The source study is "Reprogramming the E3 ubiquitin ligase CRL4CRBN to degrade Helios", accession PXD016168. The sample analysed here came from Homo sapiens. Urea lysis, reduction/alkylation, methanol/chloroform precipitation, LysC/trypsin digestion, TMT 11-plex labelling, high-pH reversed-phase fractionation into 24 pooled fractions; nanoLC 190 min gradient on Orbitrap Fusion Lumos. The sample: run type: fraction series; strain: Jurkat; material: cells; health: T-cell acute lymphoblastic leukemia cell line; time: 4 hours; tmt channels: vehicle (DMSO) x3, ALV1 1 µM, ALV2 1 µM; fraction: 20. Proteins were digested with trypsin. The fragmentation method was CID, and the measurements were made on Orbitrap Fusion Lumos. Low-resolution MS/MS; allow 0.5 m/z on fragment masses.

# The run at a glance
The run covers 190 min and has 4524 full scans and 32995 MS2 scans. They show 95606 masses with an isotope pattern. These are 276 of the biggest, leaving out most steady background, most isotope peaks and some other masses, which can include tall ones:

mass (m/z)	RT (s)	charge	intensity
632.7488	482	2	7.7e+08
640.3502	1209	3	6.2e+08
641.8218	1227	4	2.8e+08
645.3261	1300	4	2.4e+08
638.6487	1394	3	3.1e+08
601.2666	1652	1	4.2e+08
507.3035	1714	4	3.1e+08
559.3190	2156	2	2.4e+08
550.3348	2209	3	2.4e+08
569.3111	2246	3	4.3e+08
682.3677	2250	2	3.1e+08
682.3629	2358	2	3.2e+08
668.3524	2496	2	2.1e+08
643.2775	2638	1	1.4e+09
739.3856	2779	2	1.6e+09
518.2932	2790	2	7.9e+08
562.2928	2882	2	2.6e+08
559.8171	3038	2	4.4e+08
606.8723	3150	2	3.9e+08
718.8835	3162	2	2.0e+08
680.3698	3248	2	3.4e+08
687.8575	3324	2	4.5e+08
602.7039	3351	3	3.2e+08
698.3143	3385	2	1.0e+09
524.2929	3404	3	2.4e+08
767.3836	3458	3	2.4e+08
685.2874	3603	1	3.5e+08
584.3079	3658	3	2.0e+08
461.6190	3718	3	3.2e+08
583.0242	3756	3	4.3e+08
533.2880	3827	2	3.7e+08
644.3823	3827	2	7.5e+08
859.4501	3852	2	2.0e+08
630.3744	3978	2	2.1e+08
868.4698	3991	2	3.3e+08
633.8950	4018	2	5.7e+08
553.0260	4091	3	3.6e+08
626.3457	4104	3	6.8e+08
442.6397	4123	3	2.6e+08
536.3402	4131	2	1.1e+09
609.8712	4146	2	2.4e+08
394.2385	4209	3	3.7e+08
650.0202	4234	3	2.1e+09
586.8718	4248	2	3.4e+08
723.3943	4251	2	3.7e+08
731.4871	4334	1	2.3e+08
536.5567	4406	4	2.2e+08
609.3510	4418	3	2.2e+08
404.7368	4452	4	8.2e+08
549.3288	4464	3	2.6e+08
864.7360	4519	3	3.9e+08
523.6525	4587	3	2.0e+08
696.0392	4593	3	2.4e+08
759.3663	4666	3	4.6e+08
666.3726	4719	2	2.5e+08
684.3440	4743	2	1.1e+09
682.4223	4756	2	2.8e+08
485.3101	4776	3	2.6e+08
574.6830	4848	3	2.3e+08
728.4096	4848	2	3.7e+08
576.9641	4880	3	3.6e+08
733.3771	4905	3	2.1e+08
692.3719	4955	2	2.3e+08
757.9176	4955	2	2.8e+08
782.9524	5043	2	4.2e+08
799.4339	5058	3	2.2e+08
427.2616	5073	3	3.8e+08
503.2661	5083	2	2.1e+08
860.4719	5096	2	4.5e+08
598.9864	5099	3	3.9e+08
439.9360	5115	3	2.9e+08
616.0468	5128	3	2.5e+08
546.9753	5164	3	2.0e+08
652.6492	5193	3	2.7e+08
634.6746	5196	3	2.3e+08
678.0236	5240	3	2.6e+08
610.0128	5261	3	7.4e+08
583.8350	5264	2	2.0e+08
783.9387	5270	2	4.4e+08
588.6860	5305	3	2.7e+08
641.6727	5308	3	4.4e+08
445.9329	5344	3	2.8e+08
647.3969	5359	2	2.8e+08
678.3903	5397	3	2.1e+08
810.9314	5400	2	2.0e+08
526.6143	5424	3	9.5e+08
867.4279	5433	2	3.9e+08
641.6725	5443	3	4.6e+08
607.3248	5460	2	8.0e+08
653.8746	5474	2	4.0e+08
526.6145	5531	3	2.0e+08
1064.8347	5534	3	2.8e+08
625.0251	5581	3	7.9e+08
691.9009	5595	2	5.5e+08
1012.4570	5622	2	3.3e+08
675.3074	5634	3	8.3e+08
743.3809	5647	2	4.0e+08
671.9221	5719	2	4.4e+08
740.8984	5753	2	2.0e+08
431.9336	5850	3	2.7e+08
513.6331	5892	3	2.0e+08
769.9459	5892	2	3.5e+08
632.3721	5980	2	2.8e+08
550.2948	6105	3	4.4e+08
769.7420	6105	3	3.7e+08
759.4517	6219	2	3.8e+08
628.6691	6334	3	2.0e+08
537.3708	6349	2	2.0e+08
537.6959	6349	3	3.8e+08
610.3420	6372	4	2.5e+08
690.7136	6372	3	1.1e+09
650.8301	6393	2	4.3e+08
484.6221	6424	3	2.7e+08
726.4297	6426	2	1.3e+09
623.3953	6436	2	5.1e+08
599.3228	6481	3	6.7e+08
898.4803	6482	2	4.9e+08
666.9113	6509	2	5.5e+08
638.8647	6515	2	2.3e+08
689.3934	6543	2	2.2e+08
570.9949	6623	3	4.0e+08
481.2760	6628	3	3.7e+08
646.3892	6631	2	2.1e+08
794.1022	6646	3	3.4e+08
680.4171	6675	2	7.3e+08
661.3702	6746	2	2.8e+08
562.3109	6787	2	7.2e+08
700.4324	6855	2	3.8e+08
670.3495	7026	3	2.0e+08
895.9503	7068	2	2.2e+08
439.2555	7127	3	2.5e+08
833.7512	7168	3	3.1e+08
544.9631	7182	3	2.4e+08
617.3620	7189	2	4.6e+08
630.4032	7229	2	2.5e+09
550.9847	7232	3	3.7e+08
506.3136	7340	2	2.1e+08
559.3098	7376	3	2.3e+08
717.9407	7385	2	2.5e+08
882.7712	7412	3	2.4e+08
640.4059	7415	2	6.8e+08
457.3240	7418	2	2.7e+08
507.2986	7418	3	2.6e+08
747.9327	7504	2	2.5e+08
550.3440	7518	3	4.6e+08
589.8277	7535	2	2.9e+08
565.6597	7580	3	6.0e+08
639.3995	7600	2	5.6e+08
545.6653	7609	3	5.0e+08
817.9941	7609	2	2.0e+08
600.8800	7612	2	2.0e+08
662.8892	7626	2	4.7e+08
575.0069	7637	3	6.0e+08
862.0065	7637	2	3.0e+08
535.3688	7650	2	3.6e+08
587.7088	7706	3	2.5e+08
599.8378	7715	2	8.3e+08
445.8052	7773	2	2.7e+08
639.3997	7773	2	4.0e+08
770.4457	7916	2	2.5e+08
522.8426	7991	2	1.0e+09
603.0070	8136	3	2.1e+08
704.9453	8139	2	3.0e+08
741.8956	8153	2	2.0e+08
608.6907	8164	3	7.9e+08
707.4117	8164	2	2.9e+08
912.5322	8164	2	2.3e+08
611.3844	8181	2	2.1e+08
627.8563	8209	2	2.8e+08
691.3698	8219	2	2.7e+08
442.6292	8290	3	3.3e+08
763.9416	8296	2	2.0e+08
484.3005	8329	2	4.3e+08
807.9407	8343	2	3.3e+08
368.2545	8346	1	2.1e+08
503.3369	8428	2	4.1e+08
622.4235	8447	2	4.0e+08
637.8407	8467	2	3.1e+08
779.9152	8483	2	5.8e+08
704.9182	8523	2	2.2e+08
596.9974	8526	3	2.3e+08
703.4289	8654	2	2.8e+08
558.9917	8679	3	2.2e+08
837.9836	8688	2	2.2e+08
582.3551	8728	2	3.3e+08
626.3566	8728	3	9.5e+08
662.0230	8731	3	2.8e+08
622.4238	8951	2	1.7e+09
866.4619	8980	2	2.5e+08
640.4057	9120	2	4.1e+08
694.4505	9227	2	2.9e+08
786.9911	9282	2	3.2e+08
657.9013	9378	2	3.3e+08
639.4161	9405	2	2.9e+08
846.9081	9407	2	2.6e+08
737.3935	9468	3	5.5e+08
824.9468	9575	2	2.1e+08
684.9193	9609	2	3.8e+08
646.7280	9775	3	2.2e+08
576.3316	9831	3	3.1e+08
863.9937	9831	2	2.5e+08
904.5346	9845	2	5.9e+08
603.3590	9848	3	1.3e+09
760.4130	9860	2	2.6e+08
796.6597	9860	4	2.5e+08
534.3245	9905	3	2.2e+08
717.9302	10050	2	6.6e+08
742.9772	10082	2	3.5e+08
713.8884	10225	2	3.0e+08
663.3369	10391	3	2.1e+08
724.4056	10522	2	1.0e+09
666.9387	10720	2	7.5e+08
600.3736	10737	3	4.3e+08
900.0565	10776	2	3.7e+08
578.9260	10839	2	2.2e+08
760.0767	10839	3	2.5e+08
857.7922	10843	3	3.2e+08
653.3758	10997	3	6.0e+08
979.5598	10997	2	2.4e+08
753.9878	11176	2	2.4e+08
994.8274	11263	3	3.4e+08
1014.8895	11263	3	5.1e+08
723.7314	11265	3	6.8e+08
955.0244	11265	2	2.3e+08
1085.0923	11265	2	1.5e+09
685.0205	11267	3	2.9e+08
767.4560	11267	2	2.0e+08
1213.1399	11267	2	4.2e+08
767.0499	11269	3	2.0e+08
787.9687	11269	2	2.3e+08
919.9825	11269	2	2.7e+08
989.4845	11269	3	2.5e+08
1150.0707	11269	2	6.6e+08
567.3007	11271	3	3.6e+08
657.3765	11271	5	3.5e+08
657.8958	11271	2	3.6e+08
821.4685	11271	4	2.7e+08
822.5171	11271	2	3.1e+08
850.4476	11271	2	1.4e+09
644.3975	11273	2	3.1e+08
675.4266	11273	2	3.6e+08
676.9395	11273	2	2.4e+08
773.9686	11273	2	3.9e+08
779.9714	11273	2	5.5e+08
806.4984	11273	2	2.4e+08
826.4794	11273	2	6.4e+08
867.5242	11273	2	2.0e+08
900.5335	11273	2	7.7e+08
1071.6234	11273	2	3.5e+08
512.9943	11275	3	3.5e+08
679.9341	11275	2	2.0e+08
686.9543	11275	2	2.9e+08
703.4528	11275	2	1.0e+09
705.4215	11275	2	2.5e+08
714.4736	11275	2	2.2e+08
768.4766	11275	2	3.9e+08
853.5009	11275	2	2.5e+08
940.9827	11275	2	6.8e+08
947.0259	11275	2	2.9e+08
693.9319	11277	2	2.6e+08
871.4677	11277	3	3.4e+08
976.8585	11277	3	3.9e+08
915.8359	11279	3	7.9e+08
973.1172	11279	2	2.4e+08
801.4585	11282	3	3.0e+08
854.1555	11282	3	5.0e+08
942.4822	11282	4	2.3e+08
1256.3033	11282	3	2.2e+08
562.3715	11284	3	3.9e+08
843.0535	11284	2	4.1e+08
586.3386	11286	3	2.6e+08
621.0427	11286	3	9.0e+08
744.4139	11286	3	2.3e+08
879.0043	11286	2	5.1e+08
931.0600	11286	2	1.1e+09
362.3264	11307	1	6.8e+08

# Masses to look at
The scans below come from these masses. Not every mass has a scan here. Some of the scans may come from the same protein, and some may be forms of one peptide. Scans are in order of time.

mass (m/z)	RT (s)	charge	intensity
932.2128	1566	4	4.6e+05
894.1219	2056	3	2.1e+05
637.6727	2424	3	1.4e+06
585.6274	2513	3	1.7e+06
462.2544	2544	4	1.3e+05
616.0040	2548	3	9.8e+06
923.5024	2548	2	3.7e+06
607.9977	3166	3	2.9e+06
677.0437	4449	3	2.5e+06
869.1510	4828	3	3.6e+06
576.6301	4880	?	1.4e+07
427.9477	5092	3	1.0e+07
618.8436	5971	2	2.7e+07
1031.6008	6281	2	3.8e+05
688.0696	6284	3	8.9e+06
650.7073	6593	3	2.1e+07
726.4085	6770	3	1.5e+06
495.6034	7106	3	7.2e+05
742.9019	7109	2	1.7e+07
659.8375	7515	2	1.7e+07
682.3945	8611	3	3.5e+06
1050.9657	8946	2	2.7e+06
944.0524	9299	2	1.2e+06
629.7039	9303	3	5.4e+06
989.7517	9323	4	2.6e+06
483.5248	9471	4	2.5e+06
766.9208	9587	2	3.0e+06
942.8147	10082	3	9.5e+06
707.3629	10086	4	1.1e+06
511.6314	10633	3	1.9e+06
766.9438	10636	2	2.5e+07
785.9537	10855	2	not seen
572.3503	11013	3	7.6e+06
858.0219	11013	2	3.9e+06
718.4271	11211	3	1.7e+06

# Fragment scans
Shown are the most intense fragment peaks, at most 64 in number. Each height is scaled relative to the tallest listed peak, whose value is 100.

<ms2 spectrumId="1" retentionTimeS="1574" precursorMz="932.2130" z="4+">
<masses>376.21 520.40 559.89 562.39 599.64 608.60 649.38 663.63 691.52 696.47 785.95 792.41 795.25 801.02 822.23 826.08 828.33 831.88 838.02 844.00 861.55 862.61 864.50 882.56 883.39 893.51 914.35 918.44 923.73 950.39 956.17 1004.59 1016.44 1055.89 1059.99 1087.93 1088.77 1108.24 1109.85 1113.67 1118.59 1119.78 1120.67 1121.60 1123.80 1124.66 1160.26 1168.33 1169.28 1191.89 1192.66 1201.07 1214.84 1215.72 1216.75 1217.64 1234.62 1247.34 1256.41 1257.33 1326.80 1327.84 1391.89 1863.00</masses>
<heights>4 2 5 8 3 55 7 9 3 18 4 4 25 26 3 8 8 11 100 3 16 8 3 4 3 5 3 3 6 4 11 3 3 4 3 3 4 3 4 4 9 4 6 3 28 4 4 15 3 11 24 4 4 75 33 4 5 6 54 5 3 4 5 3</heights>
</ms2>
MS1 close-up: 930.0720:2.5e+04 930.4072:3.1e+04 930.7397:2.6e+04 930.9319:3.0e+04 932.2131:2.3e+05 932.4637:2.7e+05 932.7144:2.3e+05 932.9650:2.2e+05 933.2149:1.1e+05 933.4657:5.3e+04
Ion assignments: 376.21: y1; 559.89: y8++; 562.39: y3; 608.60: y9++; 663.63: y10-H2O++; 691.52: y4; 696.47: b12++; 792.41: y5; 795.25: b23+++; 831.88: b24-H2O+++; 838.02: b24+++; 861.55: b7; 862.61: b7 13C; 882.56: b16++; 893.51: y6; 956.17: y26+++; 1004.59: y7-NH3; 1118.59: y8; 1120.67: b10; 1121.60: b10 13C; 1123.80: b22++; 1168.33: y21++; 1191.89: b23++; 1215.72: y9; 1216.75: y9 13C; 1247.34: b24-H2O++; 1256.41: b24++; 1326.80: y10-NH3; 1391.89: b12; 1863.00: b17
Call: [TMT6plex]-SAPSSSDSATRDPSTSVPASGAHQPPQTTEGEK[TMT6plex]
Confidence: 0.99
Lower-ranked matches: n/a
Protein: Serine/threonine-protein phosphatase 6 regulatory subunit 1 (PPP6R1, Q9UPN7)

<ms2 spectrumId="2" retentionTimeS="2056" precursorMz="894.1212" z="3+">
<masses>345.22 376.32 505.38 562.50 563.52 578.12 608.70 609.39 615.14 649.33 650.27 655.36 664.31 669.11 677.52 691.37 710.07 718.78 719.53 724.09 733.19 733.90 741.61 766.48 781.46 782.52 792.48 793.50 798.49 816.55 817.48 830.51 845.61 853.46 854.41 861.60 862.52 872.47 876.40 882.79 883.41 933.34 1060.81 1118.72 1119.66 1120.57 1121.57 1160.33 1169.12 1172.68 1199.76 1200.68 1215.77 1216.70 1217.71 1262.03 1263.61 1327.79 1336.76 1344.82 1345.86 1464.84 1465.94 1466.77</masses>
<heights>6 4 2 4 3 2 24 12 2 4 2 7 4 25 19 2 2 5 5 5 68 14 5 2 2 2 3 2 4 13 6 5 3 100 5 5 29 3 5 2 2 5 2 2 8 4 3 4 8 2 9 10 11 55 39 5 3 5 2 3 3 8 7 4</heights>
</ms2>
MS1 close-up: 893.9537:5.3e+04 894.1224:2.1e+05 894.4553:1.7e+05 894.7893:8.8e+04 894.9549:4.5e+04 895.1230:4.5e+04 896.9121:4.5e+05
Relative to scan 1, the neutral mass is about 1045.48 Da lighter. The peaks in common include that scan's y1, y3, y4 and y5. Moved by the same mass, divided by the ion's charge: that scan's b23++ to 669.11 (b12++ here), b24++ to 733.19 (b13++ here).
Ion assignments: 345.22: b1; 376.32: y1; 505.38: y2; 562.50: y3; 669.11: b12++; 691.37: y4; 733.19: b13++; 741.61: y11++; 781.46: b14++; 792.48: y5; 798.49: b6-H2O; 816.55: b6; 817.48: b6 13C; 1119.66: y8; 1120.57: y8 13C; 1199.76: b11; 1216.70: y9; 1217.71: y9 13C; 1327.79: y10-NH3; 1336.76: b12; 1344.82: y10; 1464.84: b13; 1465.94: b13 13C
Call: [TMT6plex]-DPSTSVPASGAHQPPQ[Deamidated]TTEGEK[TMT6plex]
Confidence: 0.75
Lower-ranked matches: [TMT6plex]-DPSTSVPASGAHQ[Deamidated]PPQTTEGEK[TMT6plex] (prob. 0.10)
Protein: Serine/threonine-protein phosphatase 6 regulatory subunit 1 (PPP6R1, Q9UPN7), if the peptide is right

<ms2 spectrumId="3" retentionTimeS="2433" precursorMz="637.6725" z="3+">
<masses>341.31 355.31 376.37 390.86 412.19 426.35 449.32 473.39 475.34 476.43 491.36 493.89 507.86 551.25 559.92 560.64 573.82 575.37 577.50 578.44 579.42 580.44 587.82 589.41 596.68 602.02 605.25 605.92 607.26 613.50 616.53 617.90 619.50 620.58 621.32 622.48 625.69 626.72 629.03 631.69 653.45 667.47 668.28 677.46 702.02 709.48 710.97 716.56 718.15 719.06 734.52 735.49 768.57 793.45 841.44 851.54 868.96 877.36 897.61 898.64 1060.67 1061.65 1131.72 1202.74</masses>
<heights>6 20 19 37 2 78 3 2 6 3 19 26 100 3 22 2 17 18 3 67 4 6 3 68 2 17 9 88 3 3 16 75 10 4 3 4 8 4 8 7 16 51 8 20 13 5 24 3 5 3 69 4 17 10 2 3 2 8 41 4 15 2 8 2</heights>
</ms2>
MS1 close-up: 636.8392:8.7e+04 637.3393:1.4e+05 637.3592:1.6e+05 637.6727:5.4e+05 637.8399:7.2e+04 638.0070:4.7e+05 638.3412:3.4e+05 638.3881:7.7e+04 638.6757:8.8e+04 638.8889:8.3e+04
Ion assignments: 355.31: b5++; 376.37: y1; 390.86: b6++; 426.35: b7++; 449.32: y6++; 473.39: y2-H2O; 475.34: b3; 491.36: y2; 507.86: b8++; 578.44: y3; 579.42: y3 13C; 589.41: b9++; 602.02: y9++; 617.90: b10++; 667.47: b11++; 677.46: y4; 702.02: b12-H2O++; 709.48: b5; 710.97: b12++; 716.56: y5-H2O; 734.52: y5; 735.49: y5 13C; 768.57: b13++; 851.54: b7; 897.61: y6; 898.64: y6 13C; 1060.67: y7; 1061.65: y7 13C; 1131.72: y8; 1202.74: y9
Call: [TMT6plex]-SASPHAAYYGVSDK[TMT6plex]
Confidence: 0.99
Lower-ranked matches: n/a
Protein: Malignant fibrous histiocytoma-amplified sequence 1 (MFHAS1, Q9Y4C4)

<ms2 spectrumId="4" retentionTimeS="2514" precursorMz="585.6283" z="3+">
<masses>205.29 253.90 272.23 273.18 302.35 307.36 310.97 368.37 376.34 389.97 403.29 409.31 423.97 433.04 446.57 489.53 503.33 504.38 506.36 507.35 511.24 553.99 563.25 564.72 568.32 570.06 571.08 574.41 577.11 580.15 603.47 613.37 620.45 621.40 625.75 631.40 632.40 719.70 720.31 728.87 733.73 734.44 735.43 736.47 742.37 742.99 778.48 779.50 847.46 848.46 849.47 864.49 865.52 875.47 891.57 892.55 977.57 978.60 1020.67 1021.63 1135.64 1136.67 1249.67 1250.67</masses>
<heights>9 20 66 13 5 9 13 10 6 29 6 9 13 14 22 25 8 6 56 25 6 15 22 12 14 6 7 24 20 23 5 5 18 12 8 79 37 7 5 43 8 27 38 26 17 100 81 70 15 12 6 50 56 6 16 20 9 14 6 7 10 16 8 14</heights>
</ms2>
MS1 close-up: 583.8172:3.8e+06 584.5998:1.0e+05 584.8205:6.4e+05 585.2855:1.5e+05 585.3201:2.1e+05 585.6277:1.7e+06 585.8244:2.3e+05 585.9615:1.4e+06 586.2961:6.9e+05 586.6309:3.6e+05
Ion assignments: 205.29: y3++; 253.90: y4++; 272.23: y2; 310.97: y5++; 368.37: y6++; 389.97: b5++; 409.31: y3; 423.97: y7-H2O++; 433.04: y7++; 446.57: b6++; 489.53: y8++; 503.33: b3; 506.36: y4; 507.35: y4 13C; 553.99: y9-H2O++; 563.25: y9++; 568.32: b8++; 613.37: b4-H2O; 620.45: y5; 625.75: b9++; 631.40: b4; 632.40: b4 13C; 735.43: y6; 742.37: b11++; 778.48: b5; 847.46: y7-NH3; 864.49: y7; 891.57: b6; 977.57: y8; 1020.67: b7; 1135.64: b8; 1249.67: b9
Call: [TMT6plex]-DASQFIEDNPHPR
Confidence: 0.99
Lower-ranked matches: n/a
Protein: WD repeat-containing protein 35 (WDR35, Q9P2L0)

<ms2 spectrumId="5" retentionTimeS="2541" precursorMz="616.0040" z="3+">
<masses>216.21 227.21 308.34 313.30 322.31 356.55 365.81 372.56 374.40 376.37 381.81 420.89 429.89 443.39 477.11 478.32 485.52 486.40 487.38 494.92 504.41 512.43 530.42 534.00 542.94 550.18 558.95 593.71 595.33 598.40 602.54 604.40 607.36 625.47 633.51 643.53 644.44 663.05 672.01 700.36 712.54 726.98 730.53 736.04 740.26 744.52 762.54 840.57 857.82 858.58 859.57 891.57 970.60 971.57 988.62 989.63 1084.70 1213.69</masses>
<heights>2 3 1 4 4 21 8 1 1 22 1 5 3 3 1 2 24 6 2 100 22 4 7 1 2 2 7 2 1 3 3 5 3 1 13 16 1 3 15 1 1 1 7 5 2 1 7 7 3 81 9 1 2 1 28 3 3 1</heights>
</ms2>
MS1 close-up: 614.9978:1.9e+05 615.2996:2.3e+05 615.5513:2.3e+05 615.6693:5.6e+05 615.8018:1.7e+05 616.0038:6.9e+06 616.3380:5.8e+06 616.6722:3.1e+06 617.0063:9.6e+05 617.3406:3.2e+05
Ion assignments: 365.81: b6++; 376.37: y1; 420.89: b7-H2O++; 429.89: b7++; 443.39: b3; 478.32: b8++; 494.92: y6++; 504.41: y2; 512.43: b4-H2O; 530.42: b4; 542.94: b9++; 558.95: y7++; 598.40: b10-H2O++; 602.54: y8++; 607.36: b10++; 633.51: y3; 643.53: b5; 644.44: b5 13C; 663.05: b11-H2O++; 672.01: b11++; 730.53: b6; 736.04: b12++; 762.54: y4; 840.57: b7-H2O; 858.58: b7; 859.57: b7 13C; 891.57: y5; 970.60: y6-H2O; 971.57: y6-H2O 13C; 988.62: y6; 989.63: y6 13C; 1084.70: b9; 1213.69: b10
Call: [TMT6plex]-AAASLSQPEEEQK[TMT6plex]
Confidence: 0.99
Lower-ranked matches: n/a
Protein: Protein timeless homolog (TIMELESS, Q9UNS1)

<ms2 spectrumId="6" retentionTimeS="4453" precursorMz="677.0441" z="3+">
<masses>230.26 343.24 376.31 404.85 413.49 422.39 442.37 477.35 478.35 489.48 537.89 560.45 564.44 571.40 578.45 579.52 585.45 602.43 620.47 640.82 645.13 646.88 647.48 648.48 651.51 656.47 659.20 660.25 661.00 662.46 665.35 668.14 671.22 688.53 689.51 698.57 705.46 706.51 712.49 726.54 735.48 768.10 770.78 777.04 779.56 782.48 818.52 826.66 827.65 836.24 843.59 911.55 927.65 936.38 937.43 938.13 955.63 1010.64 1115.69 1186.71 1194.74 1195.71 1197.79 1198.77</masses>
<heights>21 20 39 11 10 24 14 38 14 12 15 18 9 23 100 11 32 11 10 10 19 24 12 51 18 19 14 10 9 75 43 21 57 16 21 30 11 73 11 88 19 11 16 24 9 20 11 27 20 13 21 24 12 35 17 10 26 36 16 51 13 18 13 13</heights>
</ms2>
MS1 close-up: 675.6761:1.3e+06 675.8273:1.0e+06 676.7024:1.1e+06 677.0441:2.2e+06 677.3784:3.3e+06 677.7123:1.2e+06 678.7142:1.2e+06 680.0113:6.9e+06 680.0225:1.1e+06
Ion assignments: 376.31: y1; 422.39: y5++; 477.35: y2; 537.89: y7++; 560.45: y3-H2O; 578.45: y3; 579.52: y3 13C; 585.45: b3; 602.43: y8++; 662.46: b9++; 671.22: precursor-H2O+++; 688.53: y4-H2O; 689.51: y4-NH3; 698.57: b4; 706.51: y4; 726.54: b10++; 768.10: b11-H2O++; 777.04: b11++; 779.56: y11++; 818.52: b12-H2O++; 826.66: b5; 836.24: y12++; 843.59: y5; 955.63: b6; 1115.69: b7; 1186.71: b8
Call: [TMT6plex]-ELLLQEC[Carbamidomethyl]AHQTTK[TMT6plex]
Confidence: 0.99
Lower-ranked matches: n/a
Protein: SEC14-like protein 2 (SEC14L2, O76054)

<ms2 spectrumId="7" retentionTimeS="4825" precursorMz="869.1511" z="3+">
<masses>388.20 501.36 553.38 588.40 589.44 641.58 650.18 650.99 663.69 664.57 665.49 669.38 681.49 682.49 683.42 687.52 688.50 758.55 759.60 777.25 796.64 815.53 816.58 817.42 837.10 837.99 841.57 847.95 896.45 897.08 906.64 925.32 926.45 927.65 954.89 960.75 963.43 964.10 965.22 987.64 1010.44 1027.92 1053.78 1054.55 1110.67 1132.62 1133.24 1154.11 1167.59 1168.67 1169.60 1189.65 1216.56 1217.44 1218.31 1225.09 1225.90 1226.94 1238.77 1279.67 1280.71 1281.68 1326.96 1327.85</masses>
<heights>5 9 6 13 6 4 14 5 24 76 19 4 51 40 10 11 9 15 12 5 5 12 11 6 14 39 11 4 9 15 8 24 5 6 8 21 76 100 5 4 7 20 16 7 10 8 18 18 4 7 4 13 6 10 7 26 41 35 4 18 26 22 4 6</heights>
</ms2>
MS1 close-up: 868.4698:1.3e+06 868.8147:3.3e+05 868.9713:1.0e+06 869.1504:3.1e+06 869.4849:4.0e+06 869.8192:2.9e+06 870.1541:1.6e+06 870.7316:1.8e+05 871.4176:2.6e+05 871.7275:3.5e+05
Ion assignments: 388.20: b2; 501.36: b3; 553.38: y5; 588.40: b4; 589.44: b4 13C; 669.38: b5-H2O; 681.49: y6; 687.52: b5; 758.55: b6; 815.53: b7; 847.95: y13++; 896.45: y14++ or b14-H2O++; 963.43: b15++; 1132.62: b18++; 1279.67: y11; 1326.96: b10
Call: [TMT6plex]-ASLSVAGPGK[TMT6plex]PQEEDQPLPAR
Confidence: 0.99
Lower-ranked matches: n/a
Protein: Serine/threonine-protein kinase Nek4 (NEK4, P51957)

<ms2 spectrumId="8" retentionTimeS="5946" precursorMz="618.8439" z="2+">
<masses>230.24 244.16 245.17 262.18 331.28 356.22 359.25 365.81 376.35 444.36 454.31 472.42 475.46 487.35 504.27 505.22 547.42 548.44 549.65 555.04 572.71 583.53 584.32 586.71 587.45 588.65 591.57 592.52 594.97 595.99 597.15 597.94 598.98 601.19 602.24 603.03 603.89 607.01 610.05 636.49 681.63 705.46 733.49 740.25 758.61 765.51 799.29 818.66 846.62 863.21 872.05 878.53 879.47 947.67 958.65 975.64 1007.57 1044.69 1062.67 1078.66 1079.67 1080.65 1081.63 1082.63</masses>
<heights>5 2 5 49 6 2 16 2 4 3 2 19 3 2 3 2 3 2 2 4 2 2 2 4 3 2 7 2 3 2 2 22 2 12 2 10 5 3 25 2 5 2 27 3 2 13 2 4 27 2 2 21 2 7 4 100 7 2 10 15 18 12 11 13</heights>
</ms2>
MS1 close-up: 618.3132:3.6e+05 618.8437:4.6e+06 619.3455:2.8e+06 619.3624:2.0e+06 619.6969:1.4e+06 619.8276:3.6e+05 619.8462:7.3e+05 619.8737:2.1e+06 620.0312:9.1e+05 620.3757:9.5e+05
Ion assignments: 245.17: y2-NH3; 262.18: y2; 331.28: a1; 359.25: b1; 444.36: a2; 472.42: b2; 591.57: a3; 610.05: precursor-H2O++; 733.49: b4; 765.51: y6; 818.66: a5; 846.62: b5; 878.53: y7; 879.47: y7 13C; 947.67: a6; 958.65: b6-NH3; 975.64: b6; 1044.69: b7-H2O; 1062.67: b7
Call: [TMT6plex]-ELFNLESR
Confidence: 0.99
Lower-ranked matches: n/a
Protein: Protein Mis18-alpha (MIS18A, Q9NYP9)

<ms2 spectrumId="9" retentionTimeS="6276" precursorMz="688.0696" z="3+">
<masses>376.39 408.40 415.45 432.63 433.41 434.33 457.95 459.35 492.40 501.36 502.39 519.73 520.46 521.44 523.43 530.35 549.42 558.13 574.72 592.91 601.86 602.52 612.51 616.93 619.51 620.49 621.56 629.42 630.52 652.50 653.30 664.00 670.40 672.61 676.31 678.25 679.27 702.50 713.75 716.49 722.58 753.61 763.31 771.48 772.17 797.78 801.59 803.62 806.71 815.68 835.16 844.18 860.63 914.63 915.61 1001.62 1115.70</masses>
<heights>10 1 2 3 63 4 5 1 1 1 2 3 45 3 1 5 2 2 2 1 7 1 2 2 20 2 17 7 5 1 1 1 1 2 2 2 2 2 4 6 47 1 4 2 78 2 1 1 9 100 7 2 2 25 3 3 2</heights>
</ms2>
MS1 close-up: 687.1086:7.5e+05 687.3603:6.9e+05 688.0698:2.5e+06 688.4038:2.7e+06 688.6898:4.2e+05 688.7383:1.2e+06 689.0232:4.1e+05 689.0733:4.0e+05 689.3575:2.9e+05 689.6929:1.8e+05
Ion assignments: 376.39: y1; 433.41: y2; 434.33: y2 13C; 502.39: y3-H2O; 520.46: y3; 521.44: y3 13C; 601.86: b10++; 619.51: y4; 620.49: y4 13C; 621.56: b11-H2O++; 722.58: b13++; 772.17: b14++; 806.71: b15-H2O++; 815.68: b15++ or b6; 835.16: b16-H2O++; 844.18: b16++; 914.63: b7; 915.61: b7 13C; 1001.62: b8
Call: [TMT6plex]-AATTQLVSNSGLAVSGK[TMT6plex]
Confidence: 0.99
Lower-ranked matches: n/a
Protein: Coiled-coil domain-containing protein 14 (CCDC14, Q49A88)

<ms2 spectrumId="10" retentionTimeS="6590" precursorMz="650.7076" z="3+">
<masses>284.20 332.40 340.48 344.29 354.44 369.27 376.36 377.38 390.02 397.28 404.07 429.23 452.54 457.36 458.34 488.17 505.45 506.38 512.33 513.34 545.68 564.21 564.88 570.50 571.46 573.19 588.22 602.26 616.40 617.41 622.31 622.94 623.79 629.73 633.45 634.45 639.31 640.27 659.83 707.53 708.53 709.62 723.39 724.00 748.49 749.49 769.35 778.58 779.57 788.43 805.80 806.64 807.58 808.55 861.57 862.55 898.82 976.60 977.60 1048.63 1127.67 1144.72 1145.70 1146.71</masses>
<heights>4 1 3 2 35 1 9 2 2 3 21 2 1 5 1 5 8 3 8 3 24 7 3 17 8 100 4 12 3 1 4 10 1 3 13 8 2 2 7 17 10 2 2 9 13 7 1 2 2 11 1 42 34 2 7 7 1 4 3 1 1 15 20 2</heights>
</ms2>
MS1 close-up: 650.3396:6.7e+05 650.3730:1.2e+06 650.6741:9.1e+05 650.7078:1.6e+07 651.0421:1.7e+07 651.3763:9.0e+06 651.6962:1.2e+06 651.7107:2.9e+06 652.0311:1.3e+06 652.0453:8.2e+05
Ion assignments: 344.29: b1; 354.44: b4++; 376.36: y1; 377.38: y1 13C; 404.07: b5++; 457.36: b2; 458.34: b2 13C; 505.45: y2; 506.38: y2 13C; 545.68: b8++; 570.50: b3; 571.46: b3 13C; 573.19: y8++; 602.26: b9++; 616.40: y3-NH3; 617.41: y3-NH3 13C; 633.45: y3; 707.53: b4; 708.53: b4 13C; 748.49: y4; 749.49: y4 13C; 778.58: a5; 806.64: b5; 861.57: y5; 976.60: y6; 1144.72: y8
Call: [TMT6plex]-NILHVPADLDQEK[TMT6plex]
Confidence: 0.99
Lower-ranked matches: n/a
Protein: Protein timeless homolog (TIMELESS, Q9UNS1)

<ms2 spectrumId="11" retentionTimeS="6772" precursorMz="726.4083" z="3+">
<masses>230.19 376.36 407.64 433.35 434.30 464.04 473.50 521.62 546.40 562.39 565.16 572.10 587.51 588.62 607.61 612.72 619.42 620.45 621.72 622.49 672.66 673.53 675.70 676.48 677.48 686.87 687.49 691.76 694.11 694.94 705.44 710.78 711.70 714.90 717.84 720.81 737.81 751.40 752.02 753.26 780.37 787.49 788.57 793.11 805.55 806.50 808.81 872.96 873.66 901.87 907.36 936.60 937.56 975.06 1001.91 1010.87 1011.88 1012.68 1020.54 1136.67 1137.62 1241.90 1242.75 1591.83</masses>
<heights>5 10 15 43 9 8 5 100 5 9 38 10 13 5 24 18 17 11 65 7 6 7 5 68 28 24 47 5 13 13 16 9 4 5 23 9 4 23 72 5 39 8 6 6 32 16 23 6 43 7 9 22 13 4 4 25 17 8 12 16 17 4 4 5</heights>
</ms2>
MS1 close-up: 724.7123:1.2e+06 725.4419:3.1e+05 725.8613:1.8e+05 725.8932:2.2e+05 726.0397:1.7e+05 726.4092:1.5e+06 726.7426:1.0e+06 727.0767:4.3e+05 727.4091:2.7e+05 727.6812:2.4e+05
Ion assignments: 376.36: y1; 407.64: b3++; 433.35: y2; 434.30: y2 13C; 464.04: b4++; 521.62: b5++; 562.39: y3; 565.16: b6++; 587.51: b1; 588.62: b1 13C; 612.72: b7-H2O++; 619.42: y4; 621.72: b7++; 676.48: y5; 677.48: y5 13C; 686.87: b8++; 720.81: precursor-H2O+++; 751.40: b9++; 780.37: b10++; 805.55: y6; 806.50: y6 13C; 808.81: b11++; 872.96: b12++; 901.87: b13++; 936.60: y7; 937.56: y7 13C; 1136.67: y9; 1241.90: b7
Call: [TMT6plex]-K[TMT6plex]PELDSLMEGGEGK[TMT6plex]
Confidence: 0.99
Lower-ranked matches: n/a
Protein: WD repeat-containing protein 35 (WDR35, Q9P2L0)

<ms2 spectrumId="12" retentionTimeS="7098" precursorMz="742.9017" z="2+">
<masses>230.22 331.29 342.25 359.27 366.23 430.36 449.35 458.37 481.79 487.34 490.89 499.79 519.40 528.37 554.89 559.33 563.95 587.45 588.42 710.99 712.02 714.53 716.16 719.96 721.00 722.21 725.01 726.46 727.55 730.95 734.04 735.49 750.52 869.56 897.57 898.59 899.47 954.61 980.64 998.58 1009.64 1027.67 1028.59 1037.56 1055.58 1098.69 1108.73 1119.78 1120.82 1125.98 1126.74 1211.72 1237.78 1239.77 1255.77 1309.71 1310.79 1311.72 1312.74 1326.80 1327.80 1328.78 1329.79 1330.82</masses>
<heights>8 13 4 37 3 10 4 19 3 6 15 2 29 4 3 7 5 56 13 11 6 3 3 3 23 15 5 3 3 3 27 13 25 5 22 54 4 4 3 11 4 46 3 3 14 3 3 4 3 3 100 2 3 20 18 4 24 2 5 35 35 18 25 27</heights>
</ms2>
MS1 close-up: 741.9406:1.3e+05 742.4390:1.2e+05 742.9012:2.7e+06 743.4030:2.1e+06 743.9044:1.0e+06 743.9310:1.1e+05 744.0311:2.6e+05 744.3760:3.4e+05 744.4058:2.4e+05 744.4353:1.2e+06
Ion assignments: 331.29: a1; 342.25: y3-NH3; 359.27: b1 or y3; 430.36: y4 or a2; 458.37: b2; 487.34: y5; 559.33: a3; 563.95: y10++; 587.45: b3; 588.42: y6; 734.04: precursor-H2O++; 735.49: y7; 750.52: b4; 869.56: a5; 897.57: b5; 898.59: y8; 899.47: y8 13C; 980.64: b6-H2O; 998.58: b6; 1009.64: y9-H2O; 1027.67: y9; 1028.59: y9 13C; 1037.56: b7-H2O; 1055.58: b7; 1098.69: a8; 1126.74: y10; 1211.72: a9; 1239.77: b9; 1310.79: b10; 1311.72: b10 13C
Call: [TMT6plex]-EVEYFTGALAR
Confidence: 0.99
Lower-ranked matches: n/a
Protein: DNA oxidative demethylase ALKBH2 (ALKBH2, Q6NS38)

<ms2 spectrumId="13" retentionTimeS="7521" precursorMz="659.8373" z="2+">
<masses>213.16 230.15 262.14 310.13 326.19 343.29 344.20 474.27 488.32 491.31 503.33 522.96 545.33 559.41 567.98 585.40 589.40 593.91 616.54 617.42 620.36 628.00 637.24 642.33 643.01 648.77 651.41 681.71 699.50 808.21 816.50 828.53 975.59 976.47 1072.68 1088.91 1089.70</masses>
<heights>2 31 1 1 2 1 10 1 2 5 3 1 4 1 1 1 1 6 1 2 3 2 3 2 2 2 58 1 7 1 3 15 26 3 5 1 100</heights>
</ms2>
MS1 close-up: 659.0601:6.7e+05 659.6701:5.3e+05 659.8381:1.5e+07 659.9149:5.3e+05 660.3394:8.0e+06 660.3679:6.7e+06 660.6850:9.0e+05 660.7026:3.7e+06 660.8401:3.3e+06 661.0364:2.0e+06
Ion assignments: 213.16: y2-NH3; 230.15: y2; 343.29: b1; 344.20: y3; 491.31: y4; 503.33: b2; 620.36: y5; 699.50: b4; 816.50: y7; 828.53: b5; 975.59: b6; 1072.68: b7-NH3; 1089.70: b7
Call: [TMT6plex]-IC[Carbamidomethyl]PVEFNPN
Confidence: 0.99
Lower-ranked matches: n/a
Protein: Multifunctional methyltransferase subunit TRM112-like protein (TRMT112, Q9UI30)

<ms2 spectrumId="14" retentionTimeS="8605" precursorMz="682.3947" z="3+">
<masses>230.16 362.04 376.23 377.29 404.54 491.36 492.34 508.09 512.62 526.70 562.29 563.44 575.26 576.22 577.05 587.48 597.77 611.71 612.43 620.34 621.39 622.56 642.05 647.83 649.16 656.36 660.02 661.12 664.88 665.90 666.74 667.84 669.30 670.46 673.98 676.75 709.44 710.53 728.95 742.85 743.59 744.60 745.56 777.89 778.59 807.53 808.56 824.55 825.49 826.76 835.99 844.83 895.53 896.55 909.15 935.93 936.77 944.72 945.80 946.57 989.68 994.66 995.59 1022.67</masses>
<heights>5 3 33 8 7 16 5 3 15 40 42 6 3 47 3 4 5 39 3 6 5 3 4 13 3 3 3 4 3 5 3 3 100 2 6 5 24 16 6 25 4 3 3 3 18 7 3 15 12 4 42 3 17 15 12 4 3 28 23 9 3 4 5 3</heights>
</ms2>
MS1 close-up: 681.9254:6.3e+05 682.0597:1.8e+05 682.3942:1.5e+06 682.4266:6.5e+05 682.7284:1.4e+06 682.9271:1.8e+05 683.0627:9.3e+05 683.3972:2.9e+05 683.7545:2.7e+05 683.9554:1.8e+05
Ion assignments: 376.23: y1; 377.29: y1 13C; 491.36: y2; 492.34: y2 13C; 526.70: b5++; 562.29: y3; 563.44: y3 13C; 576.22: b6++; 587.48: b1; 611.71: b7++; 669.30: b8++; 709.44: y4; 742.85: b9++; 807.53: b3; 808.56: b3 13C; 824.55: y5; 895.53: y6; 994.66: y7
Call: [TMT6plex]-K[TMT6plex]YGPFVADFADK[TMT6plex]
Confidence: 0.99
Lower-ranked matches: n/a
Protein: ATP synthase peripheral stalk subunit b, mitochondrial (ATP5PB, P24539)

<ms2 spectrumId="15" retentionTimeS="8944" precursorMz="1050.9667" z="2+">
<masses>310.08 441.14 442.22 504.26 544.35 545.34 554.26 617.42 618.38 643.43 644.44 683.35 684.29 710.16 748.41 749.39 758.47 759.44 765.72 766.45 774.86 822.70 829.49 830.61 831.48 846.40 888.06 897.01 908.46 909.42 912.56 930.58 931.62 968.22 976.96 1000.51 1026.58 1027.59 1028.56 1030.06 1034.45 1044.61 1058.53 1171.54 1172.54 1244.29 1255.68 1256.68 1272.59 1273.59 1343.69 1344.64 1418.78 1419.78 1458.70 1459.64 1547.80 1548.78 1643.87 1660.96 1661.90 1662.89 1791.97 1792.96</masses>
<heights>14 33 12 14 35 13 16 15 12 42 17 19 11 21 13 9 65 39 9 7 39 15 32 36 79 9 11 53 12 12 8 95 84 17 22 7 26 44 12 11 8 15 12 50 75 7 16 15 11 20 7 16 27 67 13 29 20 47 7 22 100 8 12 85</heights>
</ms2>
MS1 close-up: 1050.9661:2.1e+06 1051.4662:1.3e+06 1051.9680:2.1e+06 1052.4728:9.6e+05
Ion assignments: 310.08: y2; 441.14: y3; 442.22: y3 13C; 544.35: b3; 545.34: b3 13C; 554.26: y4; 643.43: b4; 644.44: b4 13C; 683.35: y5; 684.29: y5 13C; 758.47: b5; 759.44: b5 13C; 829.49: b6; 846.40: y6; 912.56: b7-H2O; 930.58: b7; 1026.58: b8-H2O; 1027.59: b8-NH3; 1028.56: b8-NH3 13C; 1044.61: b8; 1171.54: y9; 1255.68: b10; 1256.68: b10 13C; 1272.59: y10; 1343.69: y11; 1418.78: b11; 1458.70: y12; 1547.80: b12; 1643.87: b13-NH3; 1660.96: b13; 1791.97: b14
Call: [TMT6plex]-AQDVDATNPNYEIMC[Carbamidomethyl]M
Confidence: 0.99
Lower-ranked matches: n/a
Protein: Kinesin-like protein KIF2A (KIF2A, O00139)

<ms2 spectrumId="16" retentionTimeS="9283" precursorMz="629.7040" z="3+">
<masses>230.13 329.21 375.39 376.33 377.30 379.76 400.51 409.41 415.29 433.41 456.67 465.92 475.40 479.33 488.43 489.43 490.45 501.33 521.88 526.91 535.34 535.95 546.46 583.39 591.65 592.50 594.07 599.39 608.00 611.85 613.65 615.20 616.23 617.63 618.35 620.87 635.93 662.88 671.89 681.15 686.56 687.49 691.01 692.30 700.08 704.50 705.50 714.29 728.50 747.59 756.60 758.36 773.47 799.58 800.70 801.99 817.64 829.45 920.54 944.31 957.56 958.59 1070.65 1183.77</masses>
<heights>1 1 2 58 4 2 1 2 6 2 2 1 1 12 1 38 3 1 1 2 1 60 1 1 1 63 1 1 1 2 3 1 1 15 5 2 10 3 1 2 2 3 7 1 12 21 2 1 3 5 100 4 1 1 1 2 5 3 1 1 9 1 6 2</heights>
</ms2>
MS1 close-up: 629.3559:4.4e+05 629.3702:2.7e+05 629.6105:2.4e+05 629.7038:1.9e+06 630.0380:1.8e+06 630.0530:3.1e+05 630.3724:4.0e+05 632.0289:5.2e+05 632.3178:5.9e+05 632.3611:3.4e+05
Ion assignments: 376.33: y1; 377.30: y1 13C; 415.29: b6++; 479.33: b7++; 489.43: y2; 490.45: y2 13C; 535.95: b8++; 592.50: b9++; 617.63: y3; 620.87: y9-H2O++; 635.93: b10++; 687.49: y4-NH3; 691.01: b11-H2O++; 700.08: b11++; 704.50: y4; 705.50: y4 13C; 747.59: b12-H2O++; 756.60: b12++; 758.36: b5; 817.64: y5; 829.45: b6; 957.56: b7; 958.59: b7 13C; 1070.65: b8; 1183.77: b9
Call: [TMT6plex]-AAEQEAQLLSQLK[TMT6plex]
Confidence: 0.99
Lower-ranked matches: n/a
Protein: Serine/threonine-protein kinase Nek4 (NEK4, P51957)

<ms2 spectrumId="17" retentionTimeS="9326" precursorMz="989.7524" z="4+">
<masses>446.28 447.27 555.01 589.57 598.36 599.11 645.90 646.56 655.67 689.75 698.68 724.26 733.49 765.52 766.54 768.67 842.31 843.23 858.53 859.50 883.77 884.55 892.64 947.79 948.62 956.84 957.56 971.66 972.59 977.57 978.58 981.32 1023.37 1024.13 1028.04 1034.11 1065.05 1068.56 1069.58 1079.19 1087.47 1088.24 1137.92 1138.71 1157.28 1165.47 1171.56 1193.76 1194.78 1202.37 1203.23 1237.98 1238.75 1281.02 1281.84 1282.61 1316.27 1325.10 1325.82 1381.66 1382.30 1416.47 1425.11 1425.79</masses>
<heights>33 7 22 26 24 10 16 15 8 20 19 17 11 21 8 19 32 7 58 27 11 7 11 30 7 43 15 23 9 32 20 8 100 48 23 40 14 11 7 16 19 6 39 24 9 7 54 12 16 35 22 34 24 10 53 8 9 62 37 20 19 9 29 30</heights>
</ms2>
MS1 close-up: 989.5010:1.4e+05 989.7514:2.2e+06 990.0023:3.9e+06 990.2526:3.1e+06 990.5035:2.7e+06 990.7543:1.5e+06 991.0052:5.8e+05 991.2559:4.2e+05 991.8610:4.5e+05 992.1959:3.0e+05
Ion assignments: 446.28: b2; 447.27: b2 13C; 555.01: b8++; 598.36: b9++; 698.68: b11++; 765.52: y4; 766.54: y4 13C; 842.31: b14++; 858.53: b6; 859.50: b6 13C; 883.77: y21+++ or b15-H2O++; 892.64: b15++; 956.84: b16++; 971.66: b7; 972.59: b7 13C; 977.57: y6; 978.58: y6 13C; 1023.37: y15++; 1087.47: y16++; 1137.92: y17++; 1202.37: y18++; 1237.98: y19++; 1325.10: y21++; 1381.66: y22++; 1425.11: y23++
Call: [TMT6plex]-TDPSLDLHSLSSAETQPAQEELREDPDFEIK[TMT6plex]
Confidence: 0.99
Lower-ranked matches: n/a
Protein: Protein 4.1 (EPB41, P11171)

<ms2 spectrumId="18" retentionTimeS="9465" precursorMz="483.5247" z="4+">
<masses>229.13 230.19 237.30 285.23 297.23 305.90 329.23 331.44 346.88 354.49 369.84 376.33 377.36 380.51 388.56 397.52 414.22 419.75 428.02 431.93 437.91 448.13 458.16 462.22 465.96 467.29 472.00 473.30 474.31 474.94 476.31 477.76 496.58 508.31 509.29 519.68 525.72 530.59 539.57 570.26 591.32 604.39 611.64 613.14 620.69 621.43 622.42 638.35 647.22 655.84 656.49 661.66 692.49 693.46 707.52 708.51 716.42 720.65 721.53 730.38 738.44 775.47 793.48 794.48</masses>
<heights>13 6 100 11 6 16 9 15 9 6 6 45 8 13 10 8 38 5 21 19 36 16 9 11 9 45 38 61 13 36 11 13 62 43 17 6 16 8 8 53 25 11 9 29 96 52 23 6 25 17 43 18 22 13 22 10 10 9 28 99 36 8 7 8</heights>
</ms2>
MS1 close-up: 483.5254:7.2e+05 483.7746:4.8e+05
Ion assignments: 237.30: y2++; 305.90: y3++; 354.49: y4++; 376.33: y1; 377.36: y1 13C; 414.22: y8+++; 437.91: y9+++; 473.30: y2; 474.31: y2 13C; 496.58: y6++; 508.31: b2; 509.29: b2 13C; 530.59: b7-H2O++; 539.57: b7++; 570.26: y7++; 613.14: b8++; 620.69: y8++; 621.43: b3; 622.42: b3 13C; 655.84: y9++; 661.66: b9++; 692.49: b4; 707.52: y4; 708.51: y4 13C; 730.38: b10++; 775.47: b5-H2O; 793.48: b5
Call: [TMT6plex]-MFIATFHFPHPK[TMT6plex]
Confidence: 0.99
Lower-ranked matches: n/a
Protein: Torsin-3A (TOR3A, Q9H497)

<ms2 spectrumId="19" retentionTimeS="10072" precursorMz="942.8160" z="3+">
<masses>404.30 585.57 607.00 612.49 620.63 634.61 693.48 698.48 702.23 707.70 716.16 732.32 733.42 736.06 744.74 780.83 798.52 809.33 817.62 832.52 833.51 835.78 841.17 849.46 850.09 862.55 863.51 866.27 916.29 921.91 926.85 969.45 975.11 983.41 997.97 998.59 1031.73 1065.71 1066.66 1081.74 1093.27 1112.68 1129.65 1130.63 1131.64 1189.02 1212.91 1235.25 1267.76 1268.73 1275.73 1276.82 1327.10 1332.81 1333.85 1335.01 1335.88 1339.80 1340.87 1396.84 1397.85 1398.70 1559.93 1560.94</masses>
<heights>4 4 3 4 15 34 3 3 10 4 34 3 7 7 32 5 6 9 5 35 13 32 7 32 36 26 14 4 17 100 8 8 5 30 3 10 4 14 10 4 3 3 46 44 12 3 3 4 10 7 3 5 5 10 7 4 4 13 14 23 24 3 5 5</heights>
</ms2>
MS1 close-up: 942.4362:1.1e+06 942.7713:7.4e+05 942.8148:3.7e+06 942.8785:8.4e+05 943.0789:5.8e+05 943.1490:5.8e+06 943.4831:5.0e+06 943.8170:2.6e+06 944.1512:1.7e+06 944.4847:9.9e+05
Ion assignments: 634.61: b9++; 716.16: b10++; 733.42: b4; 744.74: b11++; 832.52: b5; 833.51: b5 13C; 862.55: y7; 863.51: y7 13C; 926.85: b15++; 983.41: b16++; 1031.73: b17++; 1129.65: y10; 1267.76: b9; 1268.73: b9 13C; 1339.80: y12; 1340.87: y12 13C; 1396.84: y13; 1397.85: y13 13C; 1559.93: y14; 1560.94: y14 13C
Call: [TMT6plex]-EC[Carbamidomethyl]TIVPSNHYGPIPGIPVGTM[Oxidation]WR
Confidence: 0.99
Lower-ranked matches: n/a
Protein: E3 ubiquitin-protein ligase UHRF1 (UHRF1, Q96T88)

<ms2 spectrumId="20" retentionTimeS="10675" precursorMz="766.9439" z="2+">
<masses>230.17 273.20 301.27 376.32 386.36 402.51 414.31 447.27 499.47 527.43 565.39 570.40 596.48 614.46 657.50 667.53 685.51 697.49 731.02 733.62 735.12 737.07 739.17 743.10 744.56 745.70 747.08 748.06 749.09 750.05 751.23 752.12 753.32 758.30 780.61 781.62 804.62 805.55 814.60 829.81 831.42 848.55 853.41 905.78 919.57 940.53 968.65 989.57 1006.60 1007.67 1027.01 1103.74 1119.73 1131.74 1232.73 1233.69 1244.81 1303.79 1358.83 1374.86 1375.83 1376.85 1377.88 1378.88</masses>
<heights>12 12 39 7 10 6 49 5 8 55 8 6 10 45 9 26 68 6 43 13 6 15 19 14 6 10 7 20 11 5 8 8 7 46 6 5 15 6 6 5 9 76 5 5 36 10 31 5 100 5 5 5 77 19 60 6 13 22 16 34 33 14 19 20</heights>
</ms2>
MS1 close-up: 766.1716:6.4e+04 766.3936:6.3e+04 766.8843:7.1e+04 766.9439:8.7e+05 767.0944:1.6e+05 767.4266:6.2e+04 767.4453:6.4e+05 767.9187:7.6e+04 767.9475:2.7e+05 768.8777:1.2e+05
Ion assignments: 273.20: a1; 301.27: b1; 376.32: y5++; 386.36: a2; 414.31: b2; 499.47: a3; 527.43: b3; 565.39: y4; 596.48: b4-H2O; 614.46: b4; 657.50: a5; 667.53: b5-H2O; 685.51: b5; 758.30: precursor-H2O++; 831.42: y6-NH3; 848.55: y6; 919.57: y7; 968.65: b7; 989.57: y8-NH3; 1006.60: y8; 1007.67: y8 13C; 1103.74: a8; 1119.73: y9; 1131.74: b8; 1232.73: y10; 1233.69: y10 13C; 1244.81: b9; 1358.83: b10
Call: [TMT6plex]-ALLSAPWYLNR
Confidence: 0.99
Lower-ranked matches: n/a
Protein: Beta-hexosaminidase subunit alpha (HEXA, P06865)

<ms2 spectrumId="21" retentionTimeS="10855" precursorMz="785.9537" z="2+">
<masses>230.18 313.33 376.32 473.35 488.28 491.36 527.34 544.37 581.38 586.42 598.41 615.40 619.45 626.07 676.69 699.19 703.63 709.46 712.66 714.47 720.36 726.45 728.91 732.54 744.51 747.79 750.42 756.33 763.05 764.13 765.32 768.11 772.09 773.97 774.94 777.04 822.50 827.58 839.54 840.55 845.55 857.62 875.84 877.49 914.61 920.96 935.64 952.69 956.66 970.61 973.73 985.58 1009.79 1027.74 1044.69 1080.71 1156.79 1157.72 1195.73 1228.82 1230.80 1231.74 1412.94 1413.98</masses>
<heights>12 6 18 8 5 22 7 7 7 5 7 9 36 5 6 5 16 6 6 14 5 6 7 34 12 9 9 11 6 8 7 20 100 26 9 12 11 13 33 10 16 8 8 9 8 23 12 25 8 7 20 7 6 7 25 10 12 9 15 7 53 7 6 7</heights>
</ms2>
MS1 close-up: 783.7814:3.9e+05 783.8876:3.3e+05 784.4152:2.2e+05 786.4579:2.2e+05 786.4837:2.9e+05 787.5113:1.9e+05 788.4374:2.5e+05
Ion assignments: 230.18: b2; 376.32: y1; 473.35: y2-H2O; 491.36: y2; 527.34: b5; 581.38: b6-NH3; 598.41: b6; 619.45: y3; 709.46: b7-NH3; 714.47: y4-H2O; 726.45: b7; 732.54: y4; 777.04: precursor-H2O++; 822.50: b8-NH3; 827.58: y5-H2O; 839.54: b8; 840.55: b8 13C; 845.55: y5; 935.64: b9-NH3; 952.69: b9; 956.66: y6-NH3; 973.73: y6; 1027.74: y7-NH3; 1044.69: y7; 1080.71: b10; 1195.73: b11
Call: DNALLAQLIQDK[TMT6plex]
Confidence: 0.99
Lower-ranked matches: n/a
Protein: Syntaxin-binding protein 1 (STXBP1, P61764)

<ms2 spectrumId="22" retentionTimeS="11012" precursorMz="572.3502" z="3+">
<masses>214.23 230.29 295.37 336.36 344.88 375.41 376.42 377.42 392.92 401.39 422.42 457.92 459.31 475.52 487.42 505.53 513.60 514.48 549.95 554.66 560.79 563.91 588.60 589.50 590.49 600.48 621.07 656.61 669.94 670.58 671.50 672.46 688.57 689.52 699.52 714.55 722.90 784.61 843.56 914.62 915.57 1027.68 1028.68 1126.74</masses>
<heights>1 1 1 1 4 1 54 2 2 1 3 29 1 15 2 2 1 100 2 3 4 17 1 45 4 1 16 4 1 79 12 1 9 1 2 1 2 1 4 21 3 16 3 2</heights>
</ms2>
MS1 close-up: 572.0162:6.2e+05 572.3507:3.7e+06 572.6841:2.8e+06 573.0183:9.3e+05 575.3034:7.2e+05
Ion assignments: 344.88: y4++; 376.42: y1; 377.42: y1 13C; 422.42: b5++; 457.92: b6++; 475.52: y2; 514.48: b7++; 563.91: b8++; 589.50: y3; 590.49: y3 13C; 621.07: b9++; 670.58: b10++ or y4-H2O; 688.57: y4; 689.52: y4 13C; 843.56: b5; 914.62: b6; 915.57: b6 13C; 1027.68: b7; 1028.68: b7 13C; 1126.74: b8
Call: [TMT6plex]-IELEEALVNVK[TMT6plex]
Confidence: 0.99
Lower-ranked matches: n/a
Protein: Coiled-coil domain-containing protein 14 (CCDC14, Q49A88)

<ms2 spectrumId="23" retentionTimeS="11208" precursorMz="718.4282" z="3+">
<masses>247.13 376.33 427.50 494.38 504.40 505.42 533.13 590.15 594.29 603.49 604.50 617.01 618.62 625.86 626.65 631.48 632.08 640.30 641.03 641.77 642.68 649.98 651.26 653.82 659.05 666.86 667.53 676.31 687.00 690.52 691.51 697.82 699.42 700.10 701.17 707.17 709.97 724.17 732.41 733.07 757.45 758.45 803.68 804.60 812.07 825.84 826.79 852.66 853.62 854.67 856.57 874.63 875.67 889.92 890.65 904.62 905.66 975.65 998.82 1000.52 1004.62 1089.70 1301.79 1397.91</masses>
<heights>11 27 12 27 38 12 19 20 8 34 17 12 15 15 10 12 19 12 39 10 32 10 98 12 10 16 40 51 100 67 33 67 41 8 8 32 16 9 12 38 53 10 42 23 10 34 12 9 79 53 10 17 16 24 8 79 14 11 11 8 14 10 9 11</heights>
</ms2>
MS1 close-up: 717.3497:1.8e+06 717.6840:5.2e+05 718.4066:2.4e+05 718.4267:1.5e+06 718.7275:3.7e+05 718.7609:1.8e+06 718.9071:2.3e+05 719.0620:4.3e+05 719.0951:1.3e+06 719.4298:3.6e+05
Ion assignments: 376.33: y1; 427.50: b5++; 504.40: y2; 505.42: y2 13C; 533.13: b7++; 590.15: b8++; 603.49: b3; 604.50: b3 13C; 631.48: b9-H2O++; 640.30: b9++; 651.26: y9++; 676.31: b10++; 690.52: y3; 691.51: y3 13C; 732.41: b11++; 803.68: y4; 804.60: y4 13C; 825.84: b12++; 853.62: b5; 854.67: b5 13C; 856.57: y5-H2O; 874.63: y5; 889.92: b13++; 975.65: y6; 1089.70: y7
Call: [TMT6plex]-LIFLHPNNTALWQK[TMT6plex]
Confidence: 0.99
Lower-ranked matches: n/a
Protein: Nuclear exosome regulator NRDE2 (NRDE2, Q9H7Z3)

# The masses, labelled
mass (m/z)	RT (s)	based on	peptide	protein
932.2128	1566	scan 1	[TMT6plex]-SAPSSSDSATRDPSTSVPASGAHQPPQTTEGEK[TMT6plex]	PPP6R1
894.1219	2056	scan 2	[TMT6plex]-DPSTSVPASGAHQPPQ[Deamidated]TTEGEK[TMT6plex] (uncertain)	PPP6R1, if the peptide is right
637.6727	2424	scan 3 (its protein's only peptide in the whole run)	[TMT6plex]-SASPHAAYYGVSDK[TMT6plex]	MFHAS1 (rests on one peptide)
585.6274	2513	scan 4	[TMT6plex]-DASQFIEDNPHPR	WDR35
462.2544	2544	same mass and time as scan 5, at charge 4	[TMT6plex]-AAASLSQPEEEQK[TMT6plex]	TIMELESS
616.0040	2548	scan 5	[TMT6plex]-AAASLSQPEEEQK[TMT6plex]	TIMELESS
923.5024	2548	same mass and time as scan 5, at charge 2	[TMT6plex]-AAASLSQPEEEQK[TMT6plex]	TIMELESS
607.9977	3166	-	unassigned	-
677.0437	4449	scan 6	[TMT6plex]-ELLLQEC[Carbamidomethyl]AHQTTK[TMT6plex]	SEC14L2
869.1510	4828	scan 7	[TMT6plex]-ASLSVAGPGK[TMT6plex]PQEEDQPLPAR	NEK4
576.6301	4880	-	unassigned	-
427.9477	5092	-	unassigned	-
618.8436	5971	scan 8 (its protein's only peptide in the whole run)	[TMT6plex]-ELFNLESR	MIS18A (rests on one peptide)
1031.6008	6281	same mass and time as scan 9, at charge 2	[TMT6plex]-AATTQLVSNSGLAVSGK[TMT6plex]	CCDC14
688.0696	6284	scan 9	[TMT6plex]-AATTQLVSNSGLAVSGK[TMT6plex]	CCDC14
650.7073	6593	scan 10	[TMT6plex]-NILHVPADLDQEK[TMT6plex]	TIMELESS
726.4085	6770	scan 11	[TMT6plex]-K[TMT6plex]PELDSLMEGGEGK[TMT6plex]	WDR35
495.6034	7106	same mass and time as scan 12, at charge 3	[TMT6plex]-EVEYFTGALAR	ALKBH2
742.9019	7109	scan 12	[TMT6plex]-EVEYFTGALAR	ALKBH2
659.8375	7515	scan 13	[TMT6plex]-IC[Carbamidomethyl]PVEFNPN	TRMT112
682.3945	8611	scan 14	[TMT6plex]-K[TMT6plex]YGPFVADFADK[TMT6plex]	ATP5PB
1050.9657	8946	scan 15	[TMT6plex]-AQDVDATNPNYEIMC[Carbamidomethyl]M	KIF2A
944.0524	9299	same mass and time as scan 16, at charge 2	[TMT6plex]-AAEQEAQLLSQLK[TMT6plex]	NEK4
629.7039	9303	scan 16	[TMT6plex]-AAEQEAQLLSQLK[TMT6plex]	NEK4
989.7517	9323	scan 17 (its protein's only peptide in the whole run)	[TMT6plex]-TDPSLDLHSLSSAETQPAQEELREDPDFEIK[TMT6plex]	EPB41 (rests on one peptide)
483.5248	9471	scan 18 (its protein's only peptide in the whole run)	[TMT6plex]-MFIATFHFPHPK[TMT6plex]	TOR3A (rests on one peptide)
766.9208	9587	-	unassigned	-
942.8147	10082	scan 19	[TMT6plex]-EC[Carbamidomethyl]TIVPSNHYGPIPGIPVGTM[Oxidation]WR	UHRF1
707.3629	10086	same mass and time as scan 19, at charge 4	[TMT6plex]-EC[Carbamidomethyl]TIVPSNHYGPIPGIPVGTM[Oxidation]WR	UHRF1
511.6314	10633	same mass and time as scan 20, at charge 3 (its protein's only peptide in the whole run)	[TMT6plex]-ALLSAPWYLNR	HEXA (rests on one peptide)
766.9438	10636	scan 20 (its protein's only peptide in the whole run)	[TMT6plex]-ALLSAPWYLNR	HEXA (rests on one peptide)
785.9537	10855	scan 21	DNALLAQLIQDK[TMT6plex]	STXBP1
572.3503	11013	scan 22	[TMT6plex]-IELEEALVNVK[TMT6plex]	CCDC14
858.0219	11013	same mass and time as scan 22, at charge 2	[TMT6plex]-IELEEALVNVK[TMT6plex]	CCDC14
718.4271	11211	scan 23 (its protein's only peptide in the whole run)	[TMT6plex]-LIFLHPNNTALWQK[TMT6plex]	NRDE2 (rests on one peptide)

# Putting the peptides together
- Scans 4 and 11: 2 peptides of WD repeat-containing protein 35 (WDR35, Q9P2L0). These scans cover residues 685-697 and 1123-1136 of its 1181 residues.
- Scans 5 and 10: 2 peptides of Protein timeless homolog (TIMELESS, Q9UNS1). These scans cover residues 165-177 and 1094-1106 of its 1208 residues.
- Scans 7 and 16: 2 peptides of Serine/threonine-protein kinase Nek4 (NEK4, P51957). These scans cover residues 49-61 and 638-658 of its 841 residues.
- Scans 9 and 22: 2 peptides of Coiled-coil domain-containing protein 14 (CCDC14, Q49A88). These scans cover residues 596-606 and 805-821 of its 953 residues.